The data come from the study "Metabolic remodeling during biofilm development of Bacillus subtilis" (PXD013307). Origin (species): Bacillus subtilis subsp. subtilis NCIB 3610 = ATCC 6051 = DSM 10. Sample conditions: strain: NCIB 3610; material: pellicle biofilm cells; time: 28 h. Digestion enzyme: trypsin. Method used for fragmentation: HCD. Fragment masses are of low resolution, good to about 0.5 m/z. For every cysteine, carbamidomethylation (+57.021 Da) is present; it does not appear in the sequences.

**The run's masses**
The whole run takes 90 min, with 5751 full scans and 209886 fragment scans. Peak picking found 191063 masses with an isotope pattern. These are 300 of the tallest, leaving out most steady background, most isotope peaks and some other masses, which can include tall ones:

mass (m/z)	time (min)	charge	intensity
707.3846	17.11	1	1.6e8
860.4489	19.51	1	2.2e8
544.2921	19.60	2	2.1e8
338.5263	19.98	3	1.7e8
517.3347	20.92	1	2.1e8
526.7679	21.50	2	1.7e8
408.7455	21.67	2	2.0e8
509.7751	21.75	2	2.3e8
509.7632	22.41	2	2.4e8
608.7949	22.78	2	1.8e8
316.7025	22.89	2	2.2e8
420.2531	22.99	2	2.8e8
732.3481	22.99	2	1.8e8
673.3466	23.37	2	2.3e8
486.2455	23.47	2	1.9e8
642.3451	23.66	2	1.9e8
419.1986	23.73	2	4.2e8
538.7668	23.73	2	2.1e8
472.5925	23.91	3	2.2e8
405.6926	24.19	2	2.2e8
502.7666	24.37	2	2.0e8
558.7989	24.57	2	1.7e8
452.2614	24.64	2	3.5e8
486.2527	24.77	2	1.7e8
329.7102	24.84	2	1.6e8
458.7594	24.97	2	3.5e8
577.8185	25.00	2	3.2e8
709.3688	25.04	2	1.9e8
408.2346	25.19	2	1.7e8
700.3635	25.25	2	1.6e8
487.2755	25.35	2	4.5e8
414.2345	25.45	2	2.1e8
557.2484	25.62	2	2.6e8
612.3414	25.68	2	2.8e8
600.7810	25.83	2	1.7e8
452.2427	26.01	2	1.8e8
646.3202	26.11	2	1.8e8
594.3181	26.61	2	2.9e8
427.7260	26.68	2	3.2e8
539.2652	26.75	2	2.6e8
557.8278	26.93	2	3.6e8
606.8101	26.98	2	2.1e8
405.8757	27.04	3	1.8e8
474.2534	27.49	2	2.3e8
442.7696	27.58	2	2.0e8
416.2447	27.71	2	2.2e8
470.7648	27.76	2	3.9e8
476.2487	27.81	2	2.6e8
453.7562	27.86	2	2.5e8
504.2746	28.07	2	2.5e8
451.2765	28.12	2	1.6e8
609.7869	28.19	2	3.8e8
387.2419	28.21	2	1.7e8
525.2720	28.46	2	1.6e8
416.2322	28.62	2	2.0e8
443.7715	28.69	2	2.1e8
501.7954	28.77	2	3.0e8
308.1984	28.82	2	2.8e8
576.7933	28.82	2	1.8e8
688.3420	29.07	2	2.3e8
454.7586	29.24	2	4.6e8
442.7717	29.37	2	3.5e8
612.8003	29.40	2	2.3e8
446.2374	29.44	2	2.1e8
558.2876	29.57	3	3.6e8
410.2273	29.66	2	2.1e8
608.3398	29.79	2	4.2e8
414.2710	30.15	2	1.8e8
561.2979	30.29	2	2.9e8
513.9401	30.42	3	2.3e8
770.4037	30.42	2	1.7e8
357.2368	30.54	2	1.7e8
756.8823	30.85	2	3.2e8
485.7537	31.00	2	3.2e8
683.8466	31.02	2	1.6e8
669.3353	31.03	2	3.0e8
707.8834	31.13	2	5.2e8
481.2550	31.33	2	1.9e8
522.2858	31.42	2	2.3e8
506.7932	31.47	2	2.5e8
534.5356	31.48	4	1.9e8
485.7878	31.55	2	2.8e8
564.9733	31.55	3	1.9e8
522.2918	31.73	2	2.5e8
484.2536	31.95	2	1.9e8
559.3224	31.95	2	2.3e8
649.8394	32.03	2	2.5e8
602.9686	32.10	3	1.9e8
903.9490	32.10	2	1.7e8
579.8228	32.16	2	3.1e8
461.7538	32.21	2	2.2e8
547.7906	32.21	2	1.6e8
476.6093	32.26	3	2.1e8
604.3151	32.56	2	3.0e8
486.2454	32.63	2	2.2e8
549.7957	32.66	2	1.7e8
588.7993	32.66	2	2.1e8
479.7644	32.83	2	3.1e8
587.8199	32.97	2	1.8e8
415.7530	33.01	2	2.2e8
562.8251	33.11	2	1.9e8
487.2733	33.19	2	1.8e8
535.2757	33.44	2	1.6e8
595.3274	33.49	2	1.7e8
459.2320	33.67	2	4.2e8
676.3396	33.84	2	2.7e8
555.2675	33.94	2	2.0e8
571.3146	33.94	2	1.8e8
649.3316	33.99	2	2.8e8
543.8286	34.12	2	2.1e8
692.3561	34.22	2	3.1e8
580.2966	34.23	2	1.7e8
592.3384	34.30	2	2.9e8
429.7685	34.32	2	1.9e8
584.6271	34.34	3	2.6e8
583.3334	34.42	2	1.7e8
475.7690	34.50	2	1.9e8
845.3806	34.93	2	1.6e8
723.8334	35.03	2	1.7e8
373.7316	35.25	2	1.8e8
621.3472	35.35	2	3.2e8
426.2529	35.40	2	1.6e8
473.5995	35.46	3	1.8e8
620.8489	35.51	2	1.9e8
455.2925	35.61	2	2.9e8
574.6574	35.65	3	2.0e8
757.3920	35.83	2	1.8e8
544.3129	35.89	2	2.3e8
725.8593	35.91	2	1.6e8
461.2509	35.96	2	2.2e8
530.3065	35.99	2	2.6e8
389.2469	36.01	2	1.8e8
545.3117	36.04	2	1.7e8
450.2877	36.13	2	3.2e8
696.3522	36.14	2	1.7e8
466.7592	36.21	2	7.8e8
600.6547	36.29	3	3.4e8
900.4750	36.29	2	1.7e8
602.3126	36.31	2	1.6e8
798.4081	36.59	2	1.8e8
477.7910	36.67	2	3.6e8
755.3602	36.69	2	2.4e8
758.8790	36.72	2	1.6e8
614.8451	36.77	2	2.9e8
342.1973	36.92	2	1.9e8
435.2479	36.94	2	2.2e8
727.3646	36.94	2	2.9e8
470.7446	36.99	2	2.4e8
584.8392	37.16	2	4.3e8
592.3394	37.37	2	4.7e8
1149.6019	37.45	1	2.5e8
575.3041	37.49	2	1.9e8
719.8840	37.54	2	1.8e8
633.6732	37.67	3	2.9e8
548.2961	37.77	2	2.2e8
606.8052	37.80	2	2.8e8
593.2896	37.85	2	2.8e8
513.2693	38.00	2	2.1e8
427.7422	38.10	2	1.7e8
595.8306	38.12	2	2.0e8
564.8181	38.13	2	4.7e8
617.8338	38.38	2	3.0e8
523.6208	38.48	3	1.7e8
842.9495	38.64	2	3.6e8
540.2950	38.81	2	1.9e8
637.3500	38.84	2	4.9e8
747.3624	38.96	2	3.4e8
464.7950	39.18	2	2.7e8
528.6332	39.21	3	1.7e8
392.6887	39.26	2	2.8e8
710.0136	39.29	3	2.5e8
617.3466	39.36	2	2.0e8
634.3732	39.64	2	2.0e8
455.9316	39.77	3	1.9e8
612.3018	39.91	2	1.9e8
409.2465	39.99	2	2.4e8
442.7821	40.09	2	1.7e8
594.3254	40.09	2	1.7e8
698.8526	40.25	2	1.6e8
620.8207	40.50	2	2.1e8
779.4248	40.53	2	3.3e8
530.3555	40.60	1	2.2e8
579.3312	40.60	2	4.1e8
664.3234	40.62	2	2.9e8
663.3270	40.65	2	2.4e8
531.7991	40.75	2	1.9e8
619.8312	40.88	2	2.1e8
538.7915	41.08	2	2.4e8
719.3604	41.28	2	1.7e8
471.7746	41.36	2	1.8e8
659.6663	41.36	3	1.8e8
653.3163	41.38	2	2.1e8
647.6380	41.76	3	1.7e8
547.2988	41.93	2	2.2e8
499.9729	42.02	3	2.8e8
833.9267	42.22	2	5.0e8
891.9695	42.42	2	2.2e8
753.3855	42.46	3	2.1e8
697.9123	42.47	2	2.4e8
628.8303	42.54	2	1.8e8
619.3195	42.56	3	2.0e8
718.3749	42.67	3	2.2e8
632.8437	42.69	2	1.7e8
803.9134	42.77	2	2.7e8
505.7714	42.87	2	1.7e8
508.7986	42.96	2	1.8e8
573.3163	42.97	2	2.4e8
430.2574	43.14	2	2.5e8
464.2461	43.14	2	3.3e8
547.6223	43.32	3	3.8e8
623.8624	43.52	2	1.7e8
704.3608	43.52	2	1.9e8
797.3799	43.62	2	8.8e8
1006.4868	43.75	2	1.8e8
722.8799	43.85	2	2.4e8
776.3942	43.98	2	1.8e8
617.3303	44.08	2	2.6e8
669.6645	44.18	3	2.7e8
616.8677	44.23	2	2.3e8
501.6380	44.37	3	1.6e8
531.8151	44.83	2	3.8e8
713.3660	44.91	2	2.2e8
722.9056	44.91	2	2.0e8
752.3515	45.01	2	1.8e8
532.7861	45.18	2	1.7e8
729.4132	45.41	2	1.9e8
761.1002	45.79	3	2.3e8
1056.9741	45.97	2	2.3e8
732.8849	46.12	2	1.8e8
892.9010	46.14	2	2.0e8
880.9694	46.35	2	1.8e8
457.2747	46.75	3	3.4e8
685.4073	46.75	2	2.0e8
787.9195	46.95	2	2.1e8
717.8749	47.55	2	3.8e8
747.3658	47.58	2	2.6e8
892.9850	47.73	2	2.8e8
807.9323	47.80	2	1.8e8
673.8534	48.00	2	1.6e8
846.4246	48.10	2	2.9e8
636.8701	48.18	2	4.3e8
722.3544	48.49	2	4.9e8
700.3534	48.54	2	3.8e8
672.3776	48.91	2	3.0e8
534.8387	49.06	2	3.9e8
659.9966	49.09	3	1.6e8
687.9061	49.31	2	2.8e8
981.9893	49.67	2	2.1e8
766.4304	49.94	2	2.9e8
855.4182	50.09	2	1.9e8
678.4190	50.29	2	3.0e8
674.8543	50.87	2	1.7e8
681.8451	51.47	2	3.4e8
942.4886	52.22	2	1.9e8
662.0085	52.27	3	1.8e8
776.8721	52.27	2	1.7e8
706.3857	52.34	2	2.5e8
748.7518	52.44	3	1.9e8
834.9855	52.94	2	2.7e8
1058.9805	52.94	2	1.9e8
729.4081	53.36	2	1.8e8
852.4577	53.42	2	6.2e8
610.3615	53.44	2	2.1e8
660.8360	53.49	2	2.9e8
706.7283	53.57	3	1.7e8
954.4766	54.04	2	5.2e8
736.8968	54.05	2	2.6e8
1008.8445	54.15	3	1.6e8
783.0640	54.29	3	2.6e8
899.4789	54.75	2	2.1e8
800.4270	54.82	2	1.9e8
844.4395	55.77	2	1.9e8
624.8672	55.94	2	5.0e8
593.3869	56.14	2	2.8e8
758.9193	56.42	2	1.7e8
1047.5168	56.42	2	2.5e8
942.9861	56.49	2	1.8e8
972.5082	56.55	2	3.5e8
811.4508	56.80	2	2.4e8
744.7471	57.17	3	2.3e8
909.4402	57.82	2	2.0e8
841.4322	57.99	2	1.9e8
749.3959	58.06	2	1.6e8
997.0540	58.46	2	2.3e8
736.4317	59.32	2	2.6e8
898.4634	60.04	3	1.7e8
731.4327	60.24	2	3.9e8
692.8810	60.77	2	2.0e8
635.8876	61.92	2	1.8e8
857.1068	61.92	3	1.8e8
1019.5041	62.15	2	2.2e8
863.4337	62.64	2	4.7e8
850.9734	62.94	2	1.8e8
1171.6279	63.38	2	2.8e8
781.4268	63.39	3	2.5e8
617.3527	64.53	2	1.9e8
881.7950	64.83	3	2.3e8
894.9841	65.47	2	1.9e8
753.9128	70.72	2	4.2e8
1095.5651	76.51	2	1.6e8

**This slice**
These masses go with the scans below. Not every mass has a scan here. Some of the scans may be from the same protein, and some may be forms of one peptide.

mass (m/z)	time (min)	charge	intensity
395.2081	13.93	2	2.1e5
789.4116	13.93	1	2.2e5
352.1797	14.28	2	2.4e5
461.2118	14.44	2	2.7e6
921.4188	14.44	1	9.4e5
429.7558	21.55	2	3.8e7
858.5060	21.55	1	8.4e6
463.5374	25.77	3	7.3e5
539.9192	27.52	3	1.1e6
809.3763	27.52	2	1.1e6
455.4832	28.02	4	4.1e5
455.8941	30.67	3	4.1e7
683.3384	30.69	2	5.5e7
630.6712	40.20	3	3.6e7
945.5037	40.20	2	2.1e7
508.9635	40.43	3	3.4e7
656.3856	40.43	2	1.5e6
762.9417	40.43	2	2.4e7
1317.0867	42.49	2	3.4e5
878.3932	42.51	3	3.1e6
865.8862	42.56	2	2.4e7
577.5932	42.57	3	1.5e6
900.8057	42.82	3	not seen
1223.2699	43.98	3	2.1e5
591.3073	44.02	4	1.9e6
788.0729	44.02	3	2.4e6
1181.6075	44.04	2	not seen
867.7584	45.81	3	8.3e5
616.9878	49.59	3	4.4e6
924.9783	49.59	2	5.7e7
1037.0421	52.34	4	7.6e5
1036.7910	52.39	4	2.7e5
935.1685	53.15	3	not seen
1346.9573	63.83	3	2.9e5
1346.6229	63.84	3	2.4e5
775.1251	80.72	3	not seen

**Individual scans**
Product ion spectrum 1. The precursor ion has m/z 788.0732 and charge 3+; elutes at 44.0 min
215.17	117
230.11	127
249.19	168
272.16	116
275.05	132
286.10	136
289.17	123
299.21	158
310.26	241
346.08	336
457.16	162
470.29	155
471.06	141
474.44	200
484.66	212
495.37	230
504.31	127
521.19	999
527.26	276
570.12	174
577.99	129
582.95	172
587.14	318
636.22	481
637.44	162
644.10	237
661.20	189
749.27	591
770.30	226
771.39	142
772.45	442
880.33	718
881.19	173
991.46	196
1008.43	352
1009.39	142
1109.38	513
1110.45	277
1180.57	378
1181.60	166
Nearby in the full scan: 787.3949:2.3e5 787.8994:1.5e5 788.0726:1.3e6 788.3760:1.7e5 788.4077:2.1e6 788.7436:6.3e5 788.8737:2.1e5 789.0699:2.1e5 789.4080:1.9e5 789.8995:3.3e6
Likeliest peptide: KCNALGKPVITATQMLDSMQR
Confidence in the match: firm, 99%
Source protein: Pyruvate kinase (pyk, P80885)
Assignments: 272.16 b2-NH3 | 286.10 y2-NH3 | 289.17 b2 | 457.16 b4-NH3 | 484.66 b9^2 | 521.19 y4 | 570.12 b5-NH3 | 582.95 b11-H2O^2 | 587.14 b5 | 636.22 y5 | 644.10 b6 or b18^3 | 749.27 y6 | 772.45 b7 | 880.33 y7 | 881.19 y7 M+1 | 991.46 y8-NH3 | 1008.43 y8 | 1009.39 y8 M+1 | 1109.38 y9 | 1110.45 y9 M+1 | 1180.57 y10 | 1181.60 y10 M+1

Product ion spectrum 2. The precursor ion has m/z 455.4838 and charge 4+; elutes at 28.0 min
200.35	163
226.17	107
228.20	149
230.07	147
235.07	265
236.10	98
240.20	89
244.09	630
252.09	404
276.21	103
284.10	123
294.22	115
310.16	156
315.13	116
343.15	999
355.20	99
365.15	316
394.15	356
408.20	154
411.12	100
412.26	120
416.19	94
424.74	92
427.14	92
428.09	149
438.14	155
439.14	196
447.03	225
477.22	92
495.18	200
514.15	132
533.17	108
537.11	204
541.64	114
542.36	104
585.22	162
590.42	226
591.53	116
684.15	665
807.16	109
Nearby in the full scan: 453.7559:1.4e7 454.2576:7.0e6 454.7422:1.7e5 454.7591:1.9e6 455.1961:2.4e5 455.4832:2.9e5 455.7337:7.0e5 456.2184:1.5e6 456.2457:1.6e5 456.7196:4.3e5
Likeliest peptide: NHIFKPAGMTHAGFYK
Confidence in the match: firm, 99%
Source protein: Putative penicillin-binding protein PbpX (pbpX, O31773)
Assignments: 235.07 b2-NH3 | 252.09 b2 | 310.16 y2 | 365.15 b3 | 394.15 y11^3 | 412.26 y7^2 or b11^3 | 495.18 b4-NH3 | 514.15 y4 | 541.64 y10^2 | 585.22 y5 | 590.42 y11^2

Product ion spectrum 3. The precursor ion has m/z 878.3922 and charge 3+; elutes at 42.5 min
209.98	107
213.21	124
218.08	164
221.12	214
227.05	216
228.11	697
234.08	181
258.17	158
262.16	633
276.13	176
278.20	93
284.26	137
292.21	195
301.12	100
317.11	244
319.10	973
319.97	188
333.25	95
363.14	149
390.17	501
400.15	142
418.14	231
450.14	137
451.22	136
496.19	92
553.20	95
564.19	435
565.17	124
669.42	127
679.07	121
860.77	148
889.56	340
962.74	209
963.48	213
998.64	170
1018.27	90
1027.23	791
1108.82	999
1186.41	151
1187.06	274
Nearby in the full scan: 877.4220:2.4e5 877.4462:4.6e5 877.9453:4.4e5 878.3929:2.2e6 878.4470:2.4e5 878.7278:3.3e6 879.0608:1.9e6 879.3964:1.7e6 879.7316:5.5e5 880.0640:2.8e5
Likeliest peptide: TCGVYGAFGYGYPYRLEDGGSSEK
Confidence in the match: firm, 99%
Source protein: Fructosamine kinase FrlD (frlD, O32153)
Assignments: 234.08 a2 | 258.17 y2-H2O | 262.16 b2 | 276.13 y2 | 301.12 b3-H2O | 319.10 b3 | 363.14 y3 | 390.17 a4 | 400.15 b4-H2O | 418.14 b4 | 450.14 y4 | 553.20 a5 | 564.19 y6 | 565.17 y6 M+1 | 669.42 y12^2 | 860.77 y15^2 | 889.56 y16^2 | 962.74 y17^2 | 998.64 y18^2 | 1027.23 y19^2 | 1108.82 y20^2 | 1186.41 y22^2

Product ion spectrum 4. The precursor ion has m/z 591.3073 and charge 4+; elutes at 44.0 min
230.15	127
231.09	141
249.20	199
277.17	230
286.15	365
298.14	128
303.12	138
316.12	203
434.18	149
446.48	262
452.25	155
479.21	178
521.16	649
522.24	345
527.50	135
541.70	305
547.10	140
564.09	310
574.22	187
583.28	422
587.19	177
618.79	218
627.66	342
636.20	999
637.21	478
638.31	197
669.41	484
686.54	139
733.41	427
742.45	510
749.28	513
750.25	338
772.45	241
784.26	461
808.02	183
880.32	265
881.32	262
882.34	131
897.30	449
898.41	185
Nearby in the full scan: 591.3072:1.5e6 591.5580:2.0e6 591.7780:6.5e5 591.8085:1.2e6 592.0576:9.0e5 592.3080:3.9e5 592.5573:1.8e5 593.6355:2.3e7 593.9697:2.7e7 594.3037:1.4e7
The same neutral mass as scan 1, in a different charge state and at about the same time. Shared peaks include scan 1's b5, b7, y4, y5, y6 and y7.
Likeliest peptide: KCNALGKPVITATQMLDSMQR
Confidence in the match: firm, 99%
Source protein: Pyruvate kinase (pyk, P80885)
Assignments: 303.12 y2 | 434.18 y3 | 452.25 b13^3 | 521.16 y4 | 541.70 b10^2 | 587.19 b5 | 618.79 b12-NH3^2 or b12-H2O^2 | 627.66 b12^2 | 636.20 y5 | 637.21 y5 M+1 | 749.28 y6 | 772.45 b7 | 880.32 y7

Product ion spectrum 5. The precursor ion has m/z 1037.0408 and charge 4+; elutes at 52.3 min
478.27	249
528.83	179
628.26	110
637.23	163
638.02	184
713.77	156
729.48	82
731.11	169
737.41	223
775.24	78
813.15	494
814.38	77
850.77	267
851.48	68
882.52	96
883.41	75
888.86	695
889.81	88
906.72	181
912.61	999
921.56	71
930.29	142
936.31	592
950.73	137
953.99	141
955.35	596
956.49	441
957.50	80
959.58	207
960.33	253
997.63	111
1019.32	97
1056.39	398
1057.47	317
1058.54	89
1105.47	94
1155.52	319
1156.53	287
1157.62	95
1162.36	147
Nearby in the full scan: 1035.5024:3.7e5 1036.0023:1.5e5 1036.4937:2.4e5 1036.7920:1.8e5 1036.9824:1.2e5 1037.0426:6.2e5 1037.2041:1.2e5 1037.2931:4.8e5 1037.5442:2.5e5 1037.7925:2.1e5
Likeliest peptide: RRDQVGMTITDAIGQSVAHTAINLNAAAIVTPTESGHTAR selected as M+1
Confidence in the match: speculative, 30%
Source protein: Pyruvate kinase (pyk, P80885), if the peptide is right
Assignments: 478.27 y9^2 | 528.83 y10^2 | 628.26 y6 | 637.23 b5-H2O or b11^2 | 729.48 b13^2 | 888.86 b25^3 | 950.73 b18^2 | 955.35 y9 | 956.49 y9 M+1 | 959.58 b28^3 or y19-H2O^2 | 1019.32 b19^2 | 1056.39 y10 | 1105.47 b21^2 | 1155.52 y11 | 1156.53 y11 M+1

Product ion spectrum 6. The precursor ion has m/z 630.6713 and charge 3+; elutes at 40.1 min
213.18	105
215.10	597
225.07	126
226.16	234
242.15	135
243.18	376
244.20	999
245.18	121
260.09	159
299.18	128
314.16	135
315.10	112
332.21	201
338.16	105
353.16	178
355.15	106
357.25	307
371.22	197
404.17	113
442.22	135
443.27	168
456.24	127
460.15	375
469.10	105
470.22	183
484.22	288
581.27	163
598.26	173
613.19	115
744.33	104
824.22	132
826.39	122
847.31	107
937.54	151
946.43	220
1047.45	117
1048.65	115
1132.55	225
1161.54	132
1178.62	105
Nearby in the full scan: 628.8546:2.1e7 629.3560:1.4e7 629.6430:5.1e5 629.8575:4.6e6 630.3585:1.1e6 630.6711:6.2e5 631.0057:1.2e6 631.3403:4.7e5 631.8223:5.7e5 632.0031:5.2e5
Likeliest peptide: ELLEEHNAQDIQIIPK
Confidence in the match: good, 90%
Source protein: Pyruvate kinase (pyk, P80885)
Assignments: 215.10 a2 | 225.07 b2-H2O | 226.16 y2-H2O | 243.18 b2 | 244.20 y2 | 338.16 b3-H2O | 357.25 y3 | 460.15 b8-H2O^2 or b8-NH3^2 | 470.22 y4 | 581.27 b10-H2O^2 or y5-NH3 | 598.26 y5 | 824.22 b14^2 or y14^2 | 826.39 y7 | 847.31 b7-H2O | 937.54 y8-NH3 | 1047.45 b9-NH3 | 1161.54 b10-H2O

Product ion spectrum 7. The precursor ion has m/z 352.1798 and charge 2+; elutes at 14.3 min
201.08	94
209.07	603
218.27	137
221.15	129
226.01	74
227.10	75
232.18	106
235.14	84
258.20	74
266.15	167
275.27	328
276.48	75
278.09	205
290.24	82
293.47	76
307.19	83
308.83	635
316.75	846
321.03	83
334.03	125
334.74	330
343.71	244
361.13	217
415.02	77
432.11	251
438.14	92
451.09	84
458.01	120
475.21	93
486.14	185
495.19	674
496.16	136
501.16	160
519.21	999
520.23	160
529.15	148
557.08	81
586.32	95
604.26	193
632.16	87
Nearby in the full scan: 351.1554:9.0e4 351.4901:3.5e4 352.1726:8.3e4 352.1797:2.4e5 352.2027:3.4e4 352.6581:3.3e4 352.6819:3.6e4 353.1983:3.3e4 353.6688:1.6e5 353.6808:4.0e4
Likeliest peptide: AHGYGAK
Confidence in the match: firm, 99%
Source protein: Fructosamine kinase FrlD (frlD, O32153)
Assignments: 201.08 y2-NH3 | 209.07 b2 | 218.27 y2 | 258.20 y3-NH3 | 266.15 b3 | 275.27 y3 | 316.75 y6^2 | 438.14 y4 | 486.14 b5 | 495.19 y5 | 496.16 y5 M+1 | 557.08 b6 | 632.16 y6

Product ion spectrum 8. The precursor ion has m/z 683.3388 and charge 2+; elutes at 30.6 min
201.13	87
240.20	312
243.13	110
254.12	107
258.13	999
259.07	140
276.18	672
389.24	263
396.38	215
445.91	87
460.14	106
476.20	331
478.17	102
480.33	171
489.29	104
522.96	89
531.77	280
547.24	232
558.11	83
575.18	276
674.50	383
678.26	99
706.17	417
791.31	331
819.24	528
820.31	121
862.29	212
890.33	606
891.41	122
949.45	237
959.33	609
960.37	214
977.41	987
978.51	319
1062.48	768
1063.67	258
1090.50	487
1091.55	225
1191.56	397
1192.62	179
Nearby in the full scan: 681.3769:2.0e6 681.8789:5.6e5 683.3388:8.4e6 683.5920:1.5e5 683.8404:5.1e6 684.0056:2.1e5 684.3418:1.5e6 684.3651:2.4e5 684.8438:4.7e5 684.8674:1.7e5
Likeliest peptide: STDRDMIASLEK
Confidence in the match: firm, 99%
Source protein: Pyruvate kinase (pyk, P80885)
Assignments: 258.13 y2-H2O | 276.18 y2 | 389.24 y3 | 396.38 y7^2 | 445.91 b8^2 | 460.14 b4 | 476.20 y4 | 489.29 b9^2 | 522.96 y9-H2O^2 | 531.77 y9^2 | 547.24 y5 | 558.11 b5-NH3 | 575.18 b5 | 674.50 parent-H2O^2 | 678.26 a6 | 706.17 b6 | 791.31 y7 | 819.24 b7 | 820.31 b7 M+1 | 890.33 b8 | 891.41 b8 M+1 | 959.33 b9-H2O | 977.41 b9 | 978.51 b9 M+1 | 1062.48 y9 | 1063.67 y9 M+1 | 1090.50 b10 | 1091.55 b10 M+1

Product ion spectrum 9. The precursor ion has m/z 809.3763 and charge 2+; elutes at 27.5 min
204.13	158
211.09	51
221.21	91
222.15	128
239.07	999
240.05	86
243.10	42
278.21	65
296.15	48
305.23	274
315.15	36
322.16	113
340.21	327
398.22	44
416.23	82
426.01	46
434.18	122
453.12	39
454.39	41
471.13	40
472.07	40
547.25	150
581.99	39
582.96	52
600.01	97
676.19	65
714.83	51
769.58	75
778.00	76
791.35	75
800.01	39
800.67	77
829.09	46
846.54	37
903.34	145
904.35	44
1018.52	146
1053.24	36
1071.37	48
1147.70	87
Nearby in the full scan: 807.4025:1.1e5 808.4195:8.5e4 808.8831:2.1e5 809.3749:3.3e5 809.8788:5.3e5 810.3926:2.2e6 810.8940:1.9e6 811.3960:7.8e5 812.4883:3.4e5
Likeliest peptide: THTMEN(+0.98)GGIELETGK
Confidence in the match: firm, 99%
Source protein: Pyruvate kinase (pyk, P80885)
Assignments: 204.13 y2 | 211.09 a2 | 221.21 b2-H2O | 239.07 b2 | 305.23 y3 | 322.16 b3-H2O | 340.21 b3 | 416.23 y4-H2O | 434.18 y4 | 453.12 b4-H2O | 471.13 b4 | 547.25 y5 | 600.01 b5 | 676.19 y6 | 829.09 b8 | 846.54 y8 | 903.34 y9 | 904.35 y9 M+1 | 1018.52 y10 | 1053.24 b10-H2O | 1071.37 b10 | 1147.70 y11

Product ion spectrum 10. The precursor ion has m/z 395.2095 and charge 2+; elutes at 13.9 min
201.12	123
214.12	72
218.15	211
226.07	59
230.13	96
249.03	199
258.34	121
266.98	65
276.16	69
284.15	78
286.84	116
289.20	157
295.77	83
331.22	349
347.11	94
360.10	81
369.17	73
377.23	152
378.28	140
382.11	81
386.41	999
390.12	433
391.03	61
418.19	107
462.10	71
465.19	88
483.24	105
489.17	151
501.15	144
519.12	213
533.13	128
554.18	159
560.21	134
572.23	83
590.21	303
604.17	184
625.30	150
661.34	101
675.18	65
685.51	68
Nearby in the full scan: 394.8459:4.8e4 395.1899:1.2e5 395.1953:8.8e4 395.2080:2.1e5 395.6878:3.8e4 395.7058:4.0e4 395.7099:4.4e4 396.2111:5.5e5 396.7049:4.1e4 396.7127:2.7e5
Likeliest peptide: QAAETAAK
Confidence in the match: firm, 99%
Source protein: Fructosamine kinase FrlD (frlD, O32153)
Assignments: 201.12 y2-NH3 | 218.15 y2 | 289.20 y3 | 295.77 y6^2 | 331.22 y7^2 | 382.11 b4-H2O | 386.41 parent-H2O^2 | 390.12 y4 | 391.03 y4 M+1 | 483.24 b5-H2O | 501.15 b5 | 519.12 y5 | 554.18 b6-H2O | 572.23 b6 | 590.21 y6 | 625.30 b7-H2O | 661.34 y7

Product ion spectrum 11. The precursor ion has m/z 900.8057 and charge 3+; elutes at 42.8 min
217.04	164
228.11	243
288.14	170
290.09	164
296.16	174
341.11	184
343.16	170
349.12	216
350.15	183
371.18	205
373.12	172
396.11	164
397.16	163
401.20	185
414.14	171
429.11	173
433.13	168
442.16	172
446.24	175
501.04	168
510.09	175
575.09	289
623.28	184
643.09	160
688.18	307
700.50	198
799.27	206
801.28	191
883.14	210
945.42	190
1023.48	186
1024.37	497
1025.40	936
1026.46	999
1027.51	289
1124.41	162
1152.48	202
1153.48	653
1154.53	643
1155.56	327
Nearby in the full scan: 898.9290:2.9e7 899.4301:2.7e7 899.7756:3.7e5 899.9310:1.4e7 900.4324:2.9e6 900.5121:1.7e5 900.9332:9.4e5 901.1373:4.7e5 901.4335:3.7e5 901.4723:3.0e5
Likeliest peptide: NLLTHTSGINGHIEGNGAITPDDLIK
Confidence in the match: good, 90%
Source protein: Putative penicillin-binding protein PbpX (pbpX, O31773)
Assignments: 228.11 b2 | 290.09 b5^2 | 341.11 b3 | 373.12 y3 | 401.20 y7^2 | 414.14 a4 | 442.16 b4 | 623.28 b12^2 | 700.50 y6 | 801.28 y7 | 1023.48 a10 | 1025.40 y10-NH3

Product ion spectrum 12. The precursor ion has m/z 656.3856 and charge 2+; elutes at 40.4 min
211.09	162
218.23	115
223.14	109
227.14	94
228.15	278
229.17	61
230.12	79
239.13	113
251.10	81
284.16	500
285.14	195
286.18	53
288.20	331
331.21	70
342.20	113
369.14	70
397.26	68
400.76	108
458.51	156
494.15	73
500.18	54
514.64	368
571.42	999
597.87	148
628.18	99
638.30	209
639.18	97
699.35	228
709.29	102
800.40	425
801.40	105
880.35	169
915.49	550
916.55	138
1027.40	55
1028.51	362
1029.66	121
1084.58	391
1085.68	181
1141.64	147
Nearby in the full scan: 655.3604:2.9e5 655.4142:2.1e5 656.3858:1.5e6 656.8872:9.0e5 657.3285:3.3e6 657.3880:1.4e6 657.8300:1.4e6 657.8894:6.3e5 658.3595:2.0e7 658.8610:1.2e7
Likeliest peptide: GILLDTKGPEIR
Confidence in the match: firm, 99%
Source protein: Pyruvate kinase (pyk, P80885)
Assignments: 284.16 b3 | 288.20 y2 | 369.14 a4 | 397.26 b4 | 400.76 y7^2 | 458.51 y8^2 | 494.15 b5-H2O | 514.64 y9^2 | 571.42 y5 or y10^2 | 628.18 y11^2 | 699.35 y6 | 800.40 y7 | 801.40 y7 M+1 | 915.49 y8 | 916.55 y8 M+1 | 1028.51 y9 | 1029.66 y9 M+1 | 1141.64 y10

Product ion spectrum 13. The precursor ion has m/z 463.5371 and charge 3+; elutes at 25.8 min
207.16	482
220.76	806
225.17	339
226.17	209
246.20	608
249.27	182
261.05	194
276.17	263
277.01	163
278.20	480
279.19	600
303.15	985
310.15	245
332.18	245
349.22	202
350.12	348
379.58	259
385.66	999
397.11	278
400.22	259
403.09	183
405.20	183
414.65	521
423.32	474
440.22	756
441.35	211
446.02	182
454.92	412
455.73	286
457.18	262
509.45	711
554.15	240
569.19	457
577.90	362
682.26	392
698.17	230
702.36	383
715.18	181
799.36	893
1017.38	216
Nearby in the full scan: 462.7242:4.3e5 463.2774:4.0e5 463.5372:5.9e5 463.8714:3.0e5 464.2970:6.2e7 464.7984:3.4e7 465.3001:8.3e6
Likeliest peptide: FSHGDFEEHGAR
Confidence in the match: firm, 99%
Source protein: Pyruvate kinase (pyk, P80885)
Assignments: 207.16 a2 | 220.76 y4^2 | 246.20 y2 | 303.15 y3 | 350.12 y6^2 | 385.66 y10^3 | 423.32 y7^2 | 440.22 y4 | 441.35 y4 M+1 | 509.45 y9^2 | 569.19 y5 | 577.90 y10^2 | 698.17 y6 | 1017.38 y9

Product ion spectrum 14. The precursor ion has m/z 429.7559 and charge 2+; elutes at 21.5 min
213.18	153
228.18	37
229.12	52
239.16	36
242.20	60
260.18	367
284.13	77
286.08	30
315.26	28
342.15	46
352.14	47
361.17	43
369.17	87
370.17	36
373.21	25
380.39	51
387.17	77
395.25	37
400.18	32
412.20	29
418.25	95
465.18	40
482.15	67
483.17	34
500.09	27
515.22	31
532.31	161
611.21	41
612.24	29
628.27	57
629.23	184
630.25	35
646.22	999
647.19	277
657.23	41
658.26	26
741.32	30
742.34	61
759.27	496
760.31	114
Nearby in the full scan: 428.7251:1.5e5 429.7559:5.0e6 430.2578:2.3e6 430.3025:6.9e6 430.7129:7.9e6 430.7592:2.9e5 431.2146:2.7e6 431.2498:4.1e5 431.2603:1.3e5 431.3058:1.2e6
Likeliest peptide: VLNNGTLK
Confidence in the match: firm, 99%
Source protein: Pyruvate kinase (pyk, P80885)
Assignments: 213.18 b2 | 242.20 y2-H2O | 260.18 y2 | 361.17 y3 | 400.18 y4-H2O | 418.25 y4 | 532.31 y5 | 628.27 y6-H2O | 629.23 y6-NH3 | 630.25 y6-NH3 M+1 | 646.22 y6 | 647.19 y6 M+1 | 741.32 y7-H2O | 759.27 y7 | 760.31 y7 M+1

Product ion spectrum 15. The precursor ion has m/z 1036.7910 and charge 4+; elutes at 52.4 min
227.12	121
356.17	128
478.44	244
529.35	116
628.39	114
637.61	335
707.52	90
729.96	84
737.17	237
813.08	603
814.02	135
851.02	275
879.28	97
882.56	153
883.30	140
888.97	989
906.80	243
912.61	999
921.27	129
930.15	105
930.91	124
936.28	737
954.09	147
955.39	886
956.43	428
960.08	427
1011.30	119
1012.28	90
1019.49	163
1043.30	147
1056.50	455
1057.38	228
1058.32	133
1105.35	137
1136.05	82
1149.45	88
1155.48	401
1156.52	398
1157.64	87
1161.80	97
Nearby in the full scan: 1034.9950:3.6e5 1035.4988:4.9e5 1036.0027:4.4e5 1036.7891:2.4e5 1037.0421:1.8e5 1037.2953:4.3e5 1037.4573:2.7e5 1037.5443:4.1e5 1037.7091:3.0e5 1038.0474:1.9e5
Likeliest peptide: RRDQVGMTITDAIGQSVAHTAINLNAAAIVTPTESGHTAR
Confidence in the match: good, 90%
Source protein: Pyruvate kinase (pyk, P80885)
Assignments: 478.44 y9^2 | 529.35 b9^2 | 628.39 y6 | 637.61 b11^2 | 737.17 b21^3 | 955.39 y9 | 956.43 y9 M+1 | 1019.49 b19^2 | 1056.50 y10 | 1105.35 b21^2 | 1155.48 y11 | 1161.80 b22^2

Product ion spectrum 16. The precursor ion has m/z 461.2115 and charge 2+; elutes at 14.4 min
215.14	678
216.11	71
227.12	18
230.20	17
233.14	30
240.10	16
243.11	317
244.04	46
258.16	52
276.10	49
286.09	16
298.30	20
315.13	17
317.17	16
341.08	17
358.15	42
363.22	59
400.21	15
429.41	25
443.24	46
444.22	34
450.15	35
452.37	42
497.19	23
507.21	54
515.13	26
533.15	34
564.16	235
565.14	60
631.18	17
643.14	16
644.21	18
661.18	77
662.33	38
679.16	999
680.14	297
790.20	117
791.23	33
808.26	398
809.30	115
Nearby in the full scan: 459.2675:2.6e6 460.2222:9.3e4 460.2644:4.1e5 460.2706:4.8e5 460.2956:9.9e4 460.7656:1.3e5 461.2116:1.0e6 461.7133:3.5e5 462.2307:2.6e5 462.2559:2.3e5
Relative to scan 3, this peptide measures about 1711.75 Da lighter. Recurring here: that scan's y2, y3, y4 and y6.
Likeliest peptide: LEDGGSSEK
Confidence in the match: firm, 99%
Source protein: Fructosamine kinase FrlD (frlD, O32153)
Assignments: 215.14 a2 | 243.11 b2 | 258.16 y2-H2O | 276.10 y2 | 358.15 b3 | 363.22 y3 | 450.15 y4 | 507.21 y5 | 564.16 y6 | 565.14 y6 M+1 | 661.18 y7-H2O | 662.33 y7-H2O M+1 | 679.16 y7 | 680.14 y7 M+1 | 790.20 y8-H2O | 808.26 y8 | 809.30 y8 M+1

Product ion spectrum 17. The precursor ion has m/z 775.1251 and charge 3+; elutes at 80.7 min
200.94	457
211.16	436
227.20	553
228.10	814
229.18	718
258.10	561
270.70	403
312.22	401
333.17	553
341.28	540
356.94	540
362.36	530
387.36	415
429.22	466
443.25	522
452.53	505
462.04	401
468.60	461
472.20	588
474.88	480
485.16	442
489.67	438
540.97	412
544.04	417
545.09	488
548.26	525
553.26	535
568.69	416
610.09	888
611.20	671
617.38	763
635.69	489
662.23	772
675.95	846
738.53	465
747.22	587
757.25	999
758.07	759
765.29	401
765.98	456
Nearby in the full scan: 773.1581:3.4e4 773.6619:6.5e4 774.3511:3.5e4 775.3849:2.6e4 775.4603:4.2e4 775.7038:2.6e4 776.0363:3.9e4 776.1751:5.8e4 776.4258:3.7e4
Likeliest peptide: unidentified

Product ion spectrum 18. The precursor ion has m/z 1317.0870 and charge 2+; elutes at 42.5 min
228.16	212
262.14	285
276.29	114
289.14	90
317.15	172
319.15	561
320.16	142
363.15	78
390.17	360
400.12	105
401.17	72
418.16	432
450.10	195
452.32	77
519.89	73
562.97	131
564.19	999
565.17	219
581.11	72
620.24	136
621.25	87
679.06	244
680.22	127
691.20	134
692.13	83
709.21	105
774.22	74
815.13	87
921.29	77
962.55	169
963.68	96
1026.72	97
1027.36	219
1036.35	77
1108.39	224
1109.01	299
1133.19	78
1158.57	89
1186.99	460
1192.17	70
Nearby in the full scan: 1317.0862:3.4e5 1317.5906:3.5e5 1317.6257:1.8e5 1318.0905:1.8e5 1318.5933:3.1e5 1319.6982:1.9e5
Same neutral mass as scan 3, at another charge and at about the same time. Shared peaks include scan 3's b2, b3, b4, y2, y3, y4, y6 and y20^2.
Likeliest peptide: TCGVYGAFGYGYPYRLEDGGSSEK
Confidence in the match: firm, 99%
Source protein: Fructosamine kinase FrlD (frlD, O32153)
Assignments: 262.14 b2 | 276.29 y2 | 319.15 b3 | 363.15 y3 | 390.17 a4 | 400.12 b4-H2O | 418.16 b4 | 450.10 y4 | 564.19 y6 | 565.17 y6 M+1 | 581.11 b5 | 620.24 b6-H2O | 679.06 y7 | 680.22 y7 M+1 | 691.20 b7-H2O | 709.21 b7 | 921.29 y9 | 1108.39 y20^2 | 1133.19 b11 | 1186.99 y22^2

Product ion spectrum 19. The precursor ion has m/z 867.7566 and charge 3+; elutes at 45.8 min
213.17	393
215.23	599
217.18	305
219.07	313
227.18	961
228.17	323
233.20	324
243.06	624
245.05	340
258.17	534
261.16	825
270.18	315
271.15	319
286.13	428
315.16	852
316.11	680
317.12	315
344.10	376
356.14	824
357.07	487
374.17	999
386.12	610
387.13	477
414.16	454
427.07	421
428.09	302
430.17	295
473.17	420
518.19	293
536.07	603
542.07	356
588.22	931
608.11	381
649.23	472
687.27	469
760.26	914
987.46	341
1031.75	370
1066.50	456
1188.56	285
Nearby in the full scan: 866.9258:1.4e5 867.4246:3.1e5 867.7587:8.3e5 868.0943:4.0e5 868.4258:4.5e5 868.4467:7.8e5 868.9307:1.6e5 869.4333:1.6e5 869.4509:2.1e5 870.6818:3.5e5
Likeliest peptide: unknown

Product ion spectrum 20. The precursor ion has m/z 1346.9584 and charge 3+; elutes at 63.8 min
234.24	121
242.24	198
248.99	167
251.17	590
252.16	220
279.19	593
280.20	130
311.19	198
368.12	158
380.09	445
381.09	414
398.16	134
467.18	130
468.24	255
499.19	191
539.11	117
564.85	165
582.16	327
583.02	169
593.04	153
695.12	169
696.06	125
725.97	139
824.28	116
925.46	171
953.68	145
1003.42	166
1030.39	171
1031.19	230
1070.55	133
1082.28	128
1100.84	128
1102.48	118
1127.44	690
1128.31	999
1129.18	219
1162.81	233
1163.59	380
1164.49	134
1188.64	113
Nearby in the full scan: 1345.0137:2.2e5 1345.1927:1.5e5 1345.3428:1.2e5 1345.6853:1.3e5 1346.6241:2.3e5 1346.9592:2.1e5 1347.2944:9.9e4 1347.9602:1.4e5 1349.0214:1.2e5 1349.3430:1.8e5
Likeliest peptide: MFTPGSSSTYGMGFYVAPGSYSNHGVMPGFNILNSFSK selected as M+2
Confidence in the match: fair, 70%
Close rivals: MFTPGSSSTYGMGFYVAPGSYSN(+0.98)HGVMPGFNILNSFSK selected as M+1 (speculative, 20%)
Either deamidation, or the instrument picked a heavier isotope.
Source protein: Putative penicillin-binding protein PbpX (pbpX, O31773)
Assignments (best match): 234.24 y2 | 251.17 a2 | 279.19 b2 | 311.19 b6^2 | 380.09 b3 | 468.24 y4 | 582.16 y5 | 583.02 y5 M+1 | 695.12 y6 | 824.28 y15^2 | 1127.44 y21^2

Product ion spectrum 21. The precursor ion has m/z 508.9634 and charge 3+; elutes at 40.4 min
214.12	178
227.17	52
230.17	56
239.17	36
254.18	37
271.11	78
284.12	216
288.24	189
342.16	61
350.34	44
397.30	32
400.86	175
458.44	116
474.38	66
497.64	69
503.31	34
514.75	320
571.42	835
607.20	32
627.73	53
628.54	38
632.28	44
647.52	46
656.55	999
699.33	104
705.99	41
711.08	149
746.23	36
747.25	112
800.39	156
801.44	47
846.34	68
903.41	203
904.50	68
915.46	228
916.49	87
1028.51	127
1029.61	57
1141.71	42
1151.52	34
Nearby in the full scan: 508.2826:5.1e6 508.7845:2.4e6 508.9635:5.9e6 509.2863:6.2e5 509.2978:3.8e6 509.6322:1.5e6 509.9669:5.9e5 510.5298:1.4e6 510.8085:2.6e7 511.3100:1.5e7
Against scan 12, this peptide measures about 213.11 Da heavier. The two peak together, so the shorter may have broken off the longer in the ion source. The peaks in common include that scan's y7, y7^2, y8, y8^2, y9, y9^2, y10 and y11^2.
Likeliest peptide: NVGILLDTKGPEIR
Confidence in the match: firm, 99%
Source protein: Pyruvate kinase (pyk, P80885)
Assignments: 214.12 b2 | 254.18 b3-NH3 | 271.11 b3 | 288.24 y2 | 350.34 y6^2 | 400.86 y7^2 | 458.44 y8^2 | 514.75 y9^2 | 571.42 y5 or y10^2 | 627.73 y11^2 | 647.52 y12-H2O^2 | 656.55 y12^2 | 699.33 y6 | 705.99 y13^2 | 800.39 y7 | 801.44 y7 M+1 | 915.46 y8 | 916.49 y8 M+1 | 1028.51 y9 | 1029.61 y9 M+1 | 1141.71 y10

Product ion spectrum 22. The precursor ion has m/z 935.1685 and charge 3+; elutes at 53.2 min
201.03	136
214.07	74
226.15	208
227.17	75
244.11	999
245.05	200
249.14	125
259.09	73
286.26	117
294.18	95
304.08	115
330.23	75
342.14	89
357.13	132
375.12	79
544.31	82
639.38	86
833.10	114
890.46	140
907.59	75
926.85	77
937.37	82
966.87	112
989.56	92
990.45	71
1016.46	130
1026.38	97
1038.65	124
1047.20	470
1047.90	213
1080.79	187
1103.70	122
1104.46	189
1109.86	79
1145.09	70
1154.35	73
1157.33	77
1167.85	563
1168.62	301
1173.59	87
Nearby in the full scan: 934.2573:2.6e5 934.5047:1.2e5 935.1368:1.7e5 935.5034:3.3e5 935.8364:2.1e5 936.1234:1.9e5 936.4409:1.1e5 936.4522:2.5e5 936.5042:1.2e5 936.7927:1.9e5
Likeliest peptide: STDVLEIRELLEEHNAQDIQIIPK
Confidence in the match: good, 90%
Source protein: Pyruvate kinase (pyk, P80885)
Assignments: 226.15 y2-H2O | 244.11 y2 | 304.08 b3 | 357.13 y3 | 375.12 a4 | 833.10 b14^2 | 989.56 b17^2 | 1026.38 b9-NH3 | 1047.20 b18^2 | 1103.70 b19^2 | 1145.09 y19^2 | 1167.85 b20^2

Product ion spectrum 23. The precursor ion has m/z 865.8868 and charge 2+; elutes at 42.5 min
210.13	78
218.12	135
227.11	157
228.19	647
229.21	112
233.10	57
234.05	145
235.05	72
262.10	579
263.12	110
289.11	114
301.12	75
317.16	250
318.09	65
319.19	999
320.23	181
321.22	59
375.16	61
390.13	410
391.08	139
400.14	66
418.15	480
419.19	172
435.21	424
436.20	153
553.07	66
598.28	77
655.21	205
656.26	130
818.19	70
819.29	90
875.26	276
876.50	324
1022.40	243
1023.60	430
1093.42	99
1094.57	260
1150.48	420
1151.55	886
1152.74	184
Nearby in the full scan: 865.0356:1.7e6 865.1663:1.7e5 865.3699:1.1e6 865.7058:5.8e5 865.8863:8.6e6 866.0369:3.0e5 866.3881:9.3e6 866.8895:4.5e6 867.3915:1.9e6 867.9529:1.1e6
Compared with scan 3, the neutral mass is about 902.40 Da lighter. Shared peaks include that scan's b2, b3 and b4.
Likeliest peptide: TCGVYGAFGYGYPYR
Confidence in the match: firm, 99%
Source protein: Fructosamine kinase FrlD (frlD, O32153)
Assignments: 234.05 a2 | 262.10 b2 | 301.12 b3-H2O | 319.19 b3 | 390.13 a4 | 400.14 b4-H2O | 418.15 b4 | 419.19 b4 M+1 | 435.21 y3 | 436.20 y3 M+1 | 553.07 a5 | 598.28 y4 | 655.21 y5 | 818.19 y6 | 875.26 y7 | 1022.40 y8 | 1093.42 y9 | 1150.48 y10

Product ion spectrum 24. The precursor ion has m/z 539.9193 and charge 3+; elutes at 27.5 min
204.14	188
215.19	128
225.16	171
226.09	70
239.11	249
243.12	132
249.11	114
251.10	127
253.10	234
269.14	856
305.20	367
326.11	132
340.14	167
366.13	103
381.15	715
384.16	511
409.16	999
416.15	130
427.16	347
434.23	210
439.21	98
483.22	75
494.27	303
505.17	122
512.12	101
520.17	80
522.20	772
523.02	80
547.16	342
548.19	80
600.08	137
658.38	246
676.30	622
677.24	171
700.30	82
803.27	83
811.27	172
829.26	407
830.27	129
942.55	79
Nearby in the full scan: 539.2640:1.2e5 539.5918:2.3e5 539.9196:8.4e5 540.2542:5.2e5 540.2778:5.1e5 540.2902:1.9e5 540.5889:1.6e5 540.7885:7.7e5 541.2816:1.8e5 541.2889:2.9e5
The same neutral mass as scan 9, in a different charge state and at about the same time. Recurring here: that scan's b3, b5, b8, y2, y3, y4, y5 and y6.
Likeliest peptide: THTMEN(+0.98)GGIELETGK
Confidence in the match: good, 95%
Source protein: Pyruvate kinase (pyk, P80885)
Assignments: 204.14 y2 | 239.11 b2 | 305.20 y3 | 340.14 b3 | 416.15 y4-H2O | 434.23 y4 | 547.16 y5 | 548.19 y5 M+1 | 600.08 b5 | 658.38 y6-H2O | 676.30 y6 | 677.24 y6 M+1 | 811.27 b8-H2O | 829.26 b8 | 830.27 b8 M+1 | 942.55 b9

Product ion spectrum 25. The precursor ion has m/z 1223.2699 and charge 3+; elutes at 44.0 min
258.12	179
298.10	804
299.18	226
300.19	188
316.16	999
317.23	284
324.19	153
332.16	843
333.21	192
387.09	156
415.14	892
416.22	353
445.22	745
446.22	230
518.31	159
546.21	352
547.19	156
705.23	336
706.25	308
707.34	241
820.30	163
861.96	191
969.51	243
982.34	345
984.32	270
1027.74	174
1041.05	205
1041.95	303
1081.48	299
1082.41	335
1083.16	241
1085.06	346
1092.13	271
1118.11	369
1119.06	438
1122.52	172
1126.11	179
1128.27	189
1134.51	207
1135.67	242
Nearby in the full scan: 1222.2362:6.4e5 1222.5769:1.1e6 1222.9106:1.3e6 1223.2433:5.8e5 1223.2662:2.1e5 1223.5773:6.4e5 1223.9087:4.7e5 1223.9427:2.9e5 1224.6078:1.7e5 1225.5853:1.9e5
Likeliest peptide: unassigned

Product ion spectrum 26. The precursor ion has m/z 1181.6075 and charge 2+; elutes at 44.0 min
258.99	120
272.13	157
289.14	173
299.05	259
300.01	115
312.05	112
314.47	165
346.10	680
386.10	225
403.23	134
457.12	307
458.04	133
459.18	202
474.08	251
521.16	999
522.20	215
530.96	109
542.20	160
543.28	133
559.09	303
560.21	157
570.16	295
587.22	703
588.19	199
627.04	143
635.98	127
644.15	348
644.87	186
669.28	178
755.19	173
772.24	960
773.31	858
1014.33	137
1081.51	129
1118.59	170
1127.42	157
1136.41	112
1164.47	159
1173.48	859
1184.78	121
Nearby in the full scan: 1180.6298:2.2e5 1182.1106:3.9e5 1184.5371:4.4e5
Same neutral mass as scan 4, at another charge and at about the same time. The peaks in common include scan 4's b5, b7, y4 and y5.
Likeliest peptide: KCNALGKPVITATQMLDSMQR
Confidence in the match: firm, 98%
Source protein: Pyruvate kinase (pyk, P80885)
Assignments: 272.13 b2-NH3 | 289.14 b2 | 386.10 b3-NH3 | 403.23 b3 | 457.12 b4-NH3 | 474.08 b4 | 521.16 y4 | 522.20 y4 M+1 | 570.16 b5-NH3 | 587.22 b5 | 588.19 b5 M+1 | 635.98 y5 | 644.15 b6 | 755.19 b7-NH3 | 772.24 b7 | 1081.51 b10 | 1164.47 b11-H2O | 1173.48 parent-NH3^2

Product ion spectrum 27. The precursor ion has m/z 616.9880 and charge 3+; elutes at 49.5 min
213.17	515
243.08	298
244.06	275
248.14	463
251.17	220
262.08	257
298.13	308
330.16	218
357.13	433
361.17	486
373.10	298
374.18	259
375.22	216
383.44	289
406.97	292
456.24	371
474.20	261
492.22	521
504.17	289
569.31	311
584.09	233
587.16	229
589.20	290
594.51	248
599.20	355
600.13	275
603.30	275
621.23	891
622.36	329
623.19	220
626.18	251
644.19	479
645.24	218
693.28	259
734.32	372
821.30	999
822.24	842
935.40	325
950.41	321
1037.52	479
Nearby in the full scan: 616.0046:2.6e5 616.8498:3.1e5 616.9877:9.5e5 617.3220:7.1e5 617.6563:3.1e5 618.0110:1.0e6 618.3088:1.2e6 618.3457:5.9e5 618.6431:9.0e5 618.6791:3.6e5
Likeliest peptide: IVCTIGPASESIEMLTK
Confidence in the match: firm, 99%
Source protein: Pyruvate kinase (pyk, P80885)
Assignments: 213.17 b2 | 248.14 y2 | 361.17 y3 | 373.10 b3 | 406.97 b8^2 | 474.20 b4 | 492.22 y4 | 587.16 b5 | 603.30 y11^2 or y5-H2O | 621.23 y5 | 622.36 y5 M+1 | 626.18 b6-H2O | 644.19 b6 | 645.24 b6 M+1 | 734.32 y6 | 821.30 y7 | 950.41 y8 | 1037.52 y9

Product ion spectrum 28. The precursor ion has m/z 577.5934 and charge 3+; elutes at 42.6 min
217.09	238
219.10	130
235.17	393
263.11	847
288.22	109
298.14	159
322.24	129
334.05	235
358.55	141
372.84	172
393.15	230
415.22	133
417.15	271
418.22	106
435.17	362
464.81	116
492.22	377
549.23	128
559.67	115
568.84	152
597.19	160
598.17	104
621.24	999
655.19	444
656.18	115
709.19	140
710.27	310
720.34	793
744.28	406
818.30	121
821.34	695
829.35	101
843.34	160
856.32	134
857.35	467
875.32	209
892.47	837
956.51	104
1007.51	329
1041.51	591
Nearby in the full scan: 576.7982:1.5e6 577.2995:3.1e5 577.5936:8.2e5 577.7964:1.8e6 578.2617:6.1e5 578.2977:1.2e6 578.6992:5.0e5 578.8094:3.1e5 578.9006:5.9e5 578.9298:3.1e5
The same neutral mass as scan 23, in a different charge state and at about the same time. Recurring here: that scan's y3, y5, y6 and y7.
Likeliest peptide: TCGVYGAFGYGYPYR
Confidence in the match: good, 90%
Source protein: Fructosamine kinase FrlD (frlD, O32153)
Assignments: 417.15 y3-H2O | 435.17 y3 | 655.19 y5 | 656.18 y5 M+1 | 709.19 b7 | 818.30 y6 | 856.32 b8 | 875.32 y7

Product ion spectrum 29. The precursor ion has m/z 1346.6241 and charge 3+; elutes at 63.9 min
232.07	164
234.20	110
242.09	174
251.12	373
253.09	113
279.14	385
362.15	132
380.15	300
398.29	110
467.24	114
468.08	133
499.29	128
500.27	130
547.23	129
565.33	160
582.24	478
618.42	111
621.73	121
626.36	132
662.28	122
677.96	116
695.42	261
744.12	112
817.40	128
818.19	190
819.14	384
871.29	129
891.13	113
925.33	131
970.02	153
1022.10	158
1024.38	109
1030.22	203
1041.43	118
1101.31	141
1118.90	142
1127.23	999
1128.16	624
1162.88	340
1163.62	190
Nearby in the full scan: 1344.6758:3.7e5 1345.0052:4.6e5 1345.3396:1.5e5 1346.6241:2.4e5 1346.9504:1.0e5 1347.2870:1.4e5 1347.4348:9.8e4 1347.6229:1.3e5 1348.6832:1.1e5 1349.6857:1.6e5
Likeliest peptide: MFTPGSSSTYGMGFYVAPGSYSNHGVMPGFNILNSFSK selected as M+1
Confidence in the match: good, 85%
Source protein: Putative penicillin-binding protein PbpX (pbpX, O31773)
Assignments: 234.20 y2 | 251.12 a2 | 279.14 b2 | 362.15 b3-H2O | 380.15 b3 | 398.29 b8^2 | 565.33 y5-NH3 | 582.24 y5 | 677.96 y12^2 | 695.42 y6 | 970.02 b19^2 | 1127.23 y21^2 | 1162.88 y22^2

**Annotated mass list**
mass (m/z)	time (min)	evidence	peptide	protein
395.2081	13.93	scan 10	QAAETAAK	frlD
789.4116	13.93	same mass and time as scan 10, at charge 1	QAAETAAK	frlD
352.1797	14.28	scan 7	AHGYGAK	frlD
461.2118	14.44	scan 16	LEDGGSSEK	frlD
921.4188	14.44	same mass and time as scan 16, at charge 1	LEDGGSSEK	frlD
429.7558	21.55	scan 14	VLNNGTLK	pyk
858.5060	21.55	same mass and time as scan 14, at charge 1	VLNNGTLK	pyk
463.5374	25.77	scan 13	FSHGDFEEHGAR	pyk
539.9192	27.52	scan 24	THTMEN(+0.98)GGIELETGK	pyk
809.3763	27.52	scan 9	THTMEN(+0.98)GGIELETGK	pyk
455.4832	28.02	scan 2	NHIFKPAGMTHAGFYK	pbpX
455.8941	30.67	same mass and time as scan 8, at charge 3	STDRDMIASLEK	pyk
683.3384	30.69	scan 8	STDRDMIASLEK	pyk
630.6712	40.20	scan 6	ELLEEHNAQDIQIIPK	pyk
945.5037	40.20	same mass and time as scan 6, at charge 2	ELLEEHNAQDIQIIPK	pyk
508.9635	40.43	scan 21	NVGILLDTKGPEIR	pyk
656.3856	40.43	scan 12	GILLDTKGPEIR	pyk
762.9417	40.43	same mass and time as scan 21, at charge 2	NVGILLDTKGPEIR	pyk
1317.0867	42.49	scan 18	TCGVYGAFGYGYPYRLEDGGSSEK	frlD
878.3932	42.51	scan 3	TCGVYGAFGYGYPYRLEDGGSSEK	frlD
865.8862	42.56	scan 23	TCGVYGAFGYGYPYR	frlD
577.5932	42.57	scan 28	TCGVYGAFGYGYPYR	frlD
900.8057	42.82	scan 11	NLLTHTSGINGHIEGNGAITPDDLIK	pbpX
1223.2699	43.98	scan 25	unknown	-
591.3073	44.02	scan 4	KCNALGKPVITATQMLDSMQR	pyk
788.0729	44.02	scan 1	KCNALGKPVITATQMLDSMQR	pyk
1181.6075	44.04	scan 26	KCNALGKPVITATQMLDSMQR	pyk
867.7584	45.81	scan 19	unknown	-
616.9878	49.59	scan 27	IVCTIGPASESIEMLTK	pyk
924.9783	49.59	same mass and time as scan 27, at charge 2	IVCTIGPASESIEMLTK	pyk
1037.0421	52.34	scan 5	RRDQVGMTITDAIGQSVAHTAINLNAAAIVTPTESGHTAR selected as M+1 (only a guess)	pyk, if the peptide is right
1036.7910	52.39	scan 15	RRDQVGMTITDAIGQSVAHTAINLNAAAIVTPTESGHTAR	pyk
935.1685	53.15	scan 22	STDVLEIRELLEEHNAQDIQIIPK	pyk
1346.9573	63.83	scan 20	MFTPGSSSTYGMGFYVAPGSYSNHGVMPGFNILNSFSK selected as M+2 (uncertain)	pbpX
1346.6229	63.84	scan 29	MFTPGSSSTYGMGFYVAPGSYSNHGVMPGFNILNSFSK selected as M+1	pbpX
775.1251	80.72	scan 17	unknown	-

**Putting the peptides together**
- Scans 1, 4, 6, 8, 9, 12, 13, 14, 15, 21, 22, 24, 26 and 27: 11 peptides of Pyruvate kinase (pyk, P80885). These scans cover residues 6-22, 35-46, 60-88, 146-153, 197-220, 266-286, 348-387 and 514-525 of its 585 residues. Scan 5 may belong here too.
- Scans 2, 11, 20 and 29: 3 peptides of Putative penicillin-binding protein PbpX (pbpX, O31773). These scans cover residues 176-201, 243-258 and 322-359 of its 391 residues.
- Scans 3, 7, 10, 16, 18, 23 and 28: 5 peptides of Fructosamine kinase FrlD (frlD, O32153). These scans cover residues 184-190 and 249-280 of its 284 residues.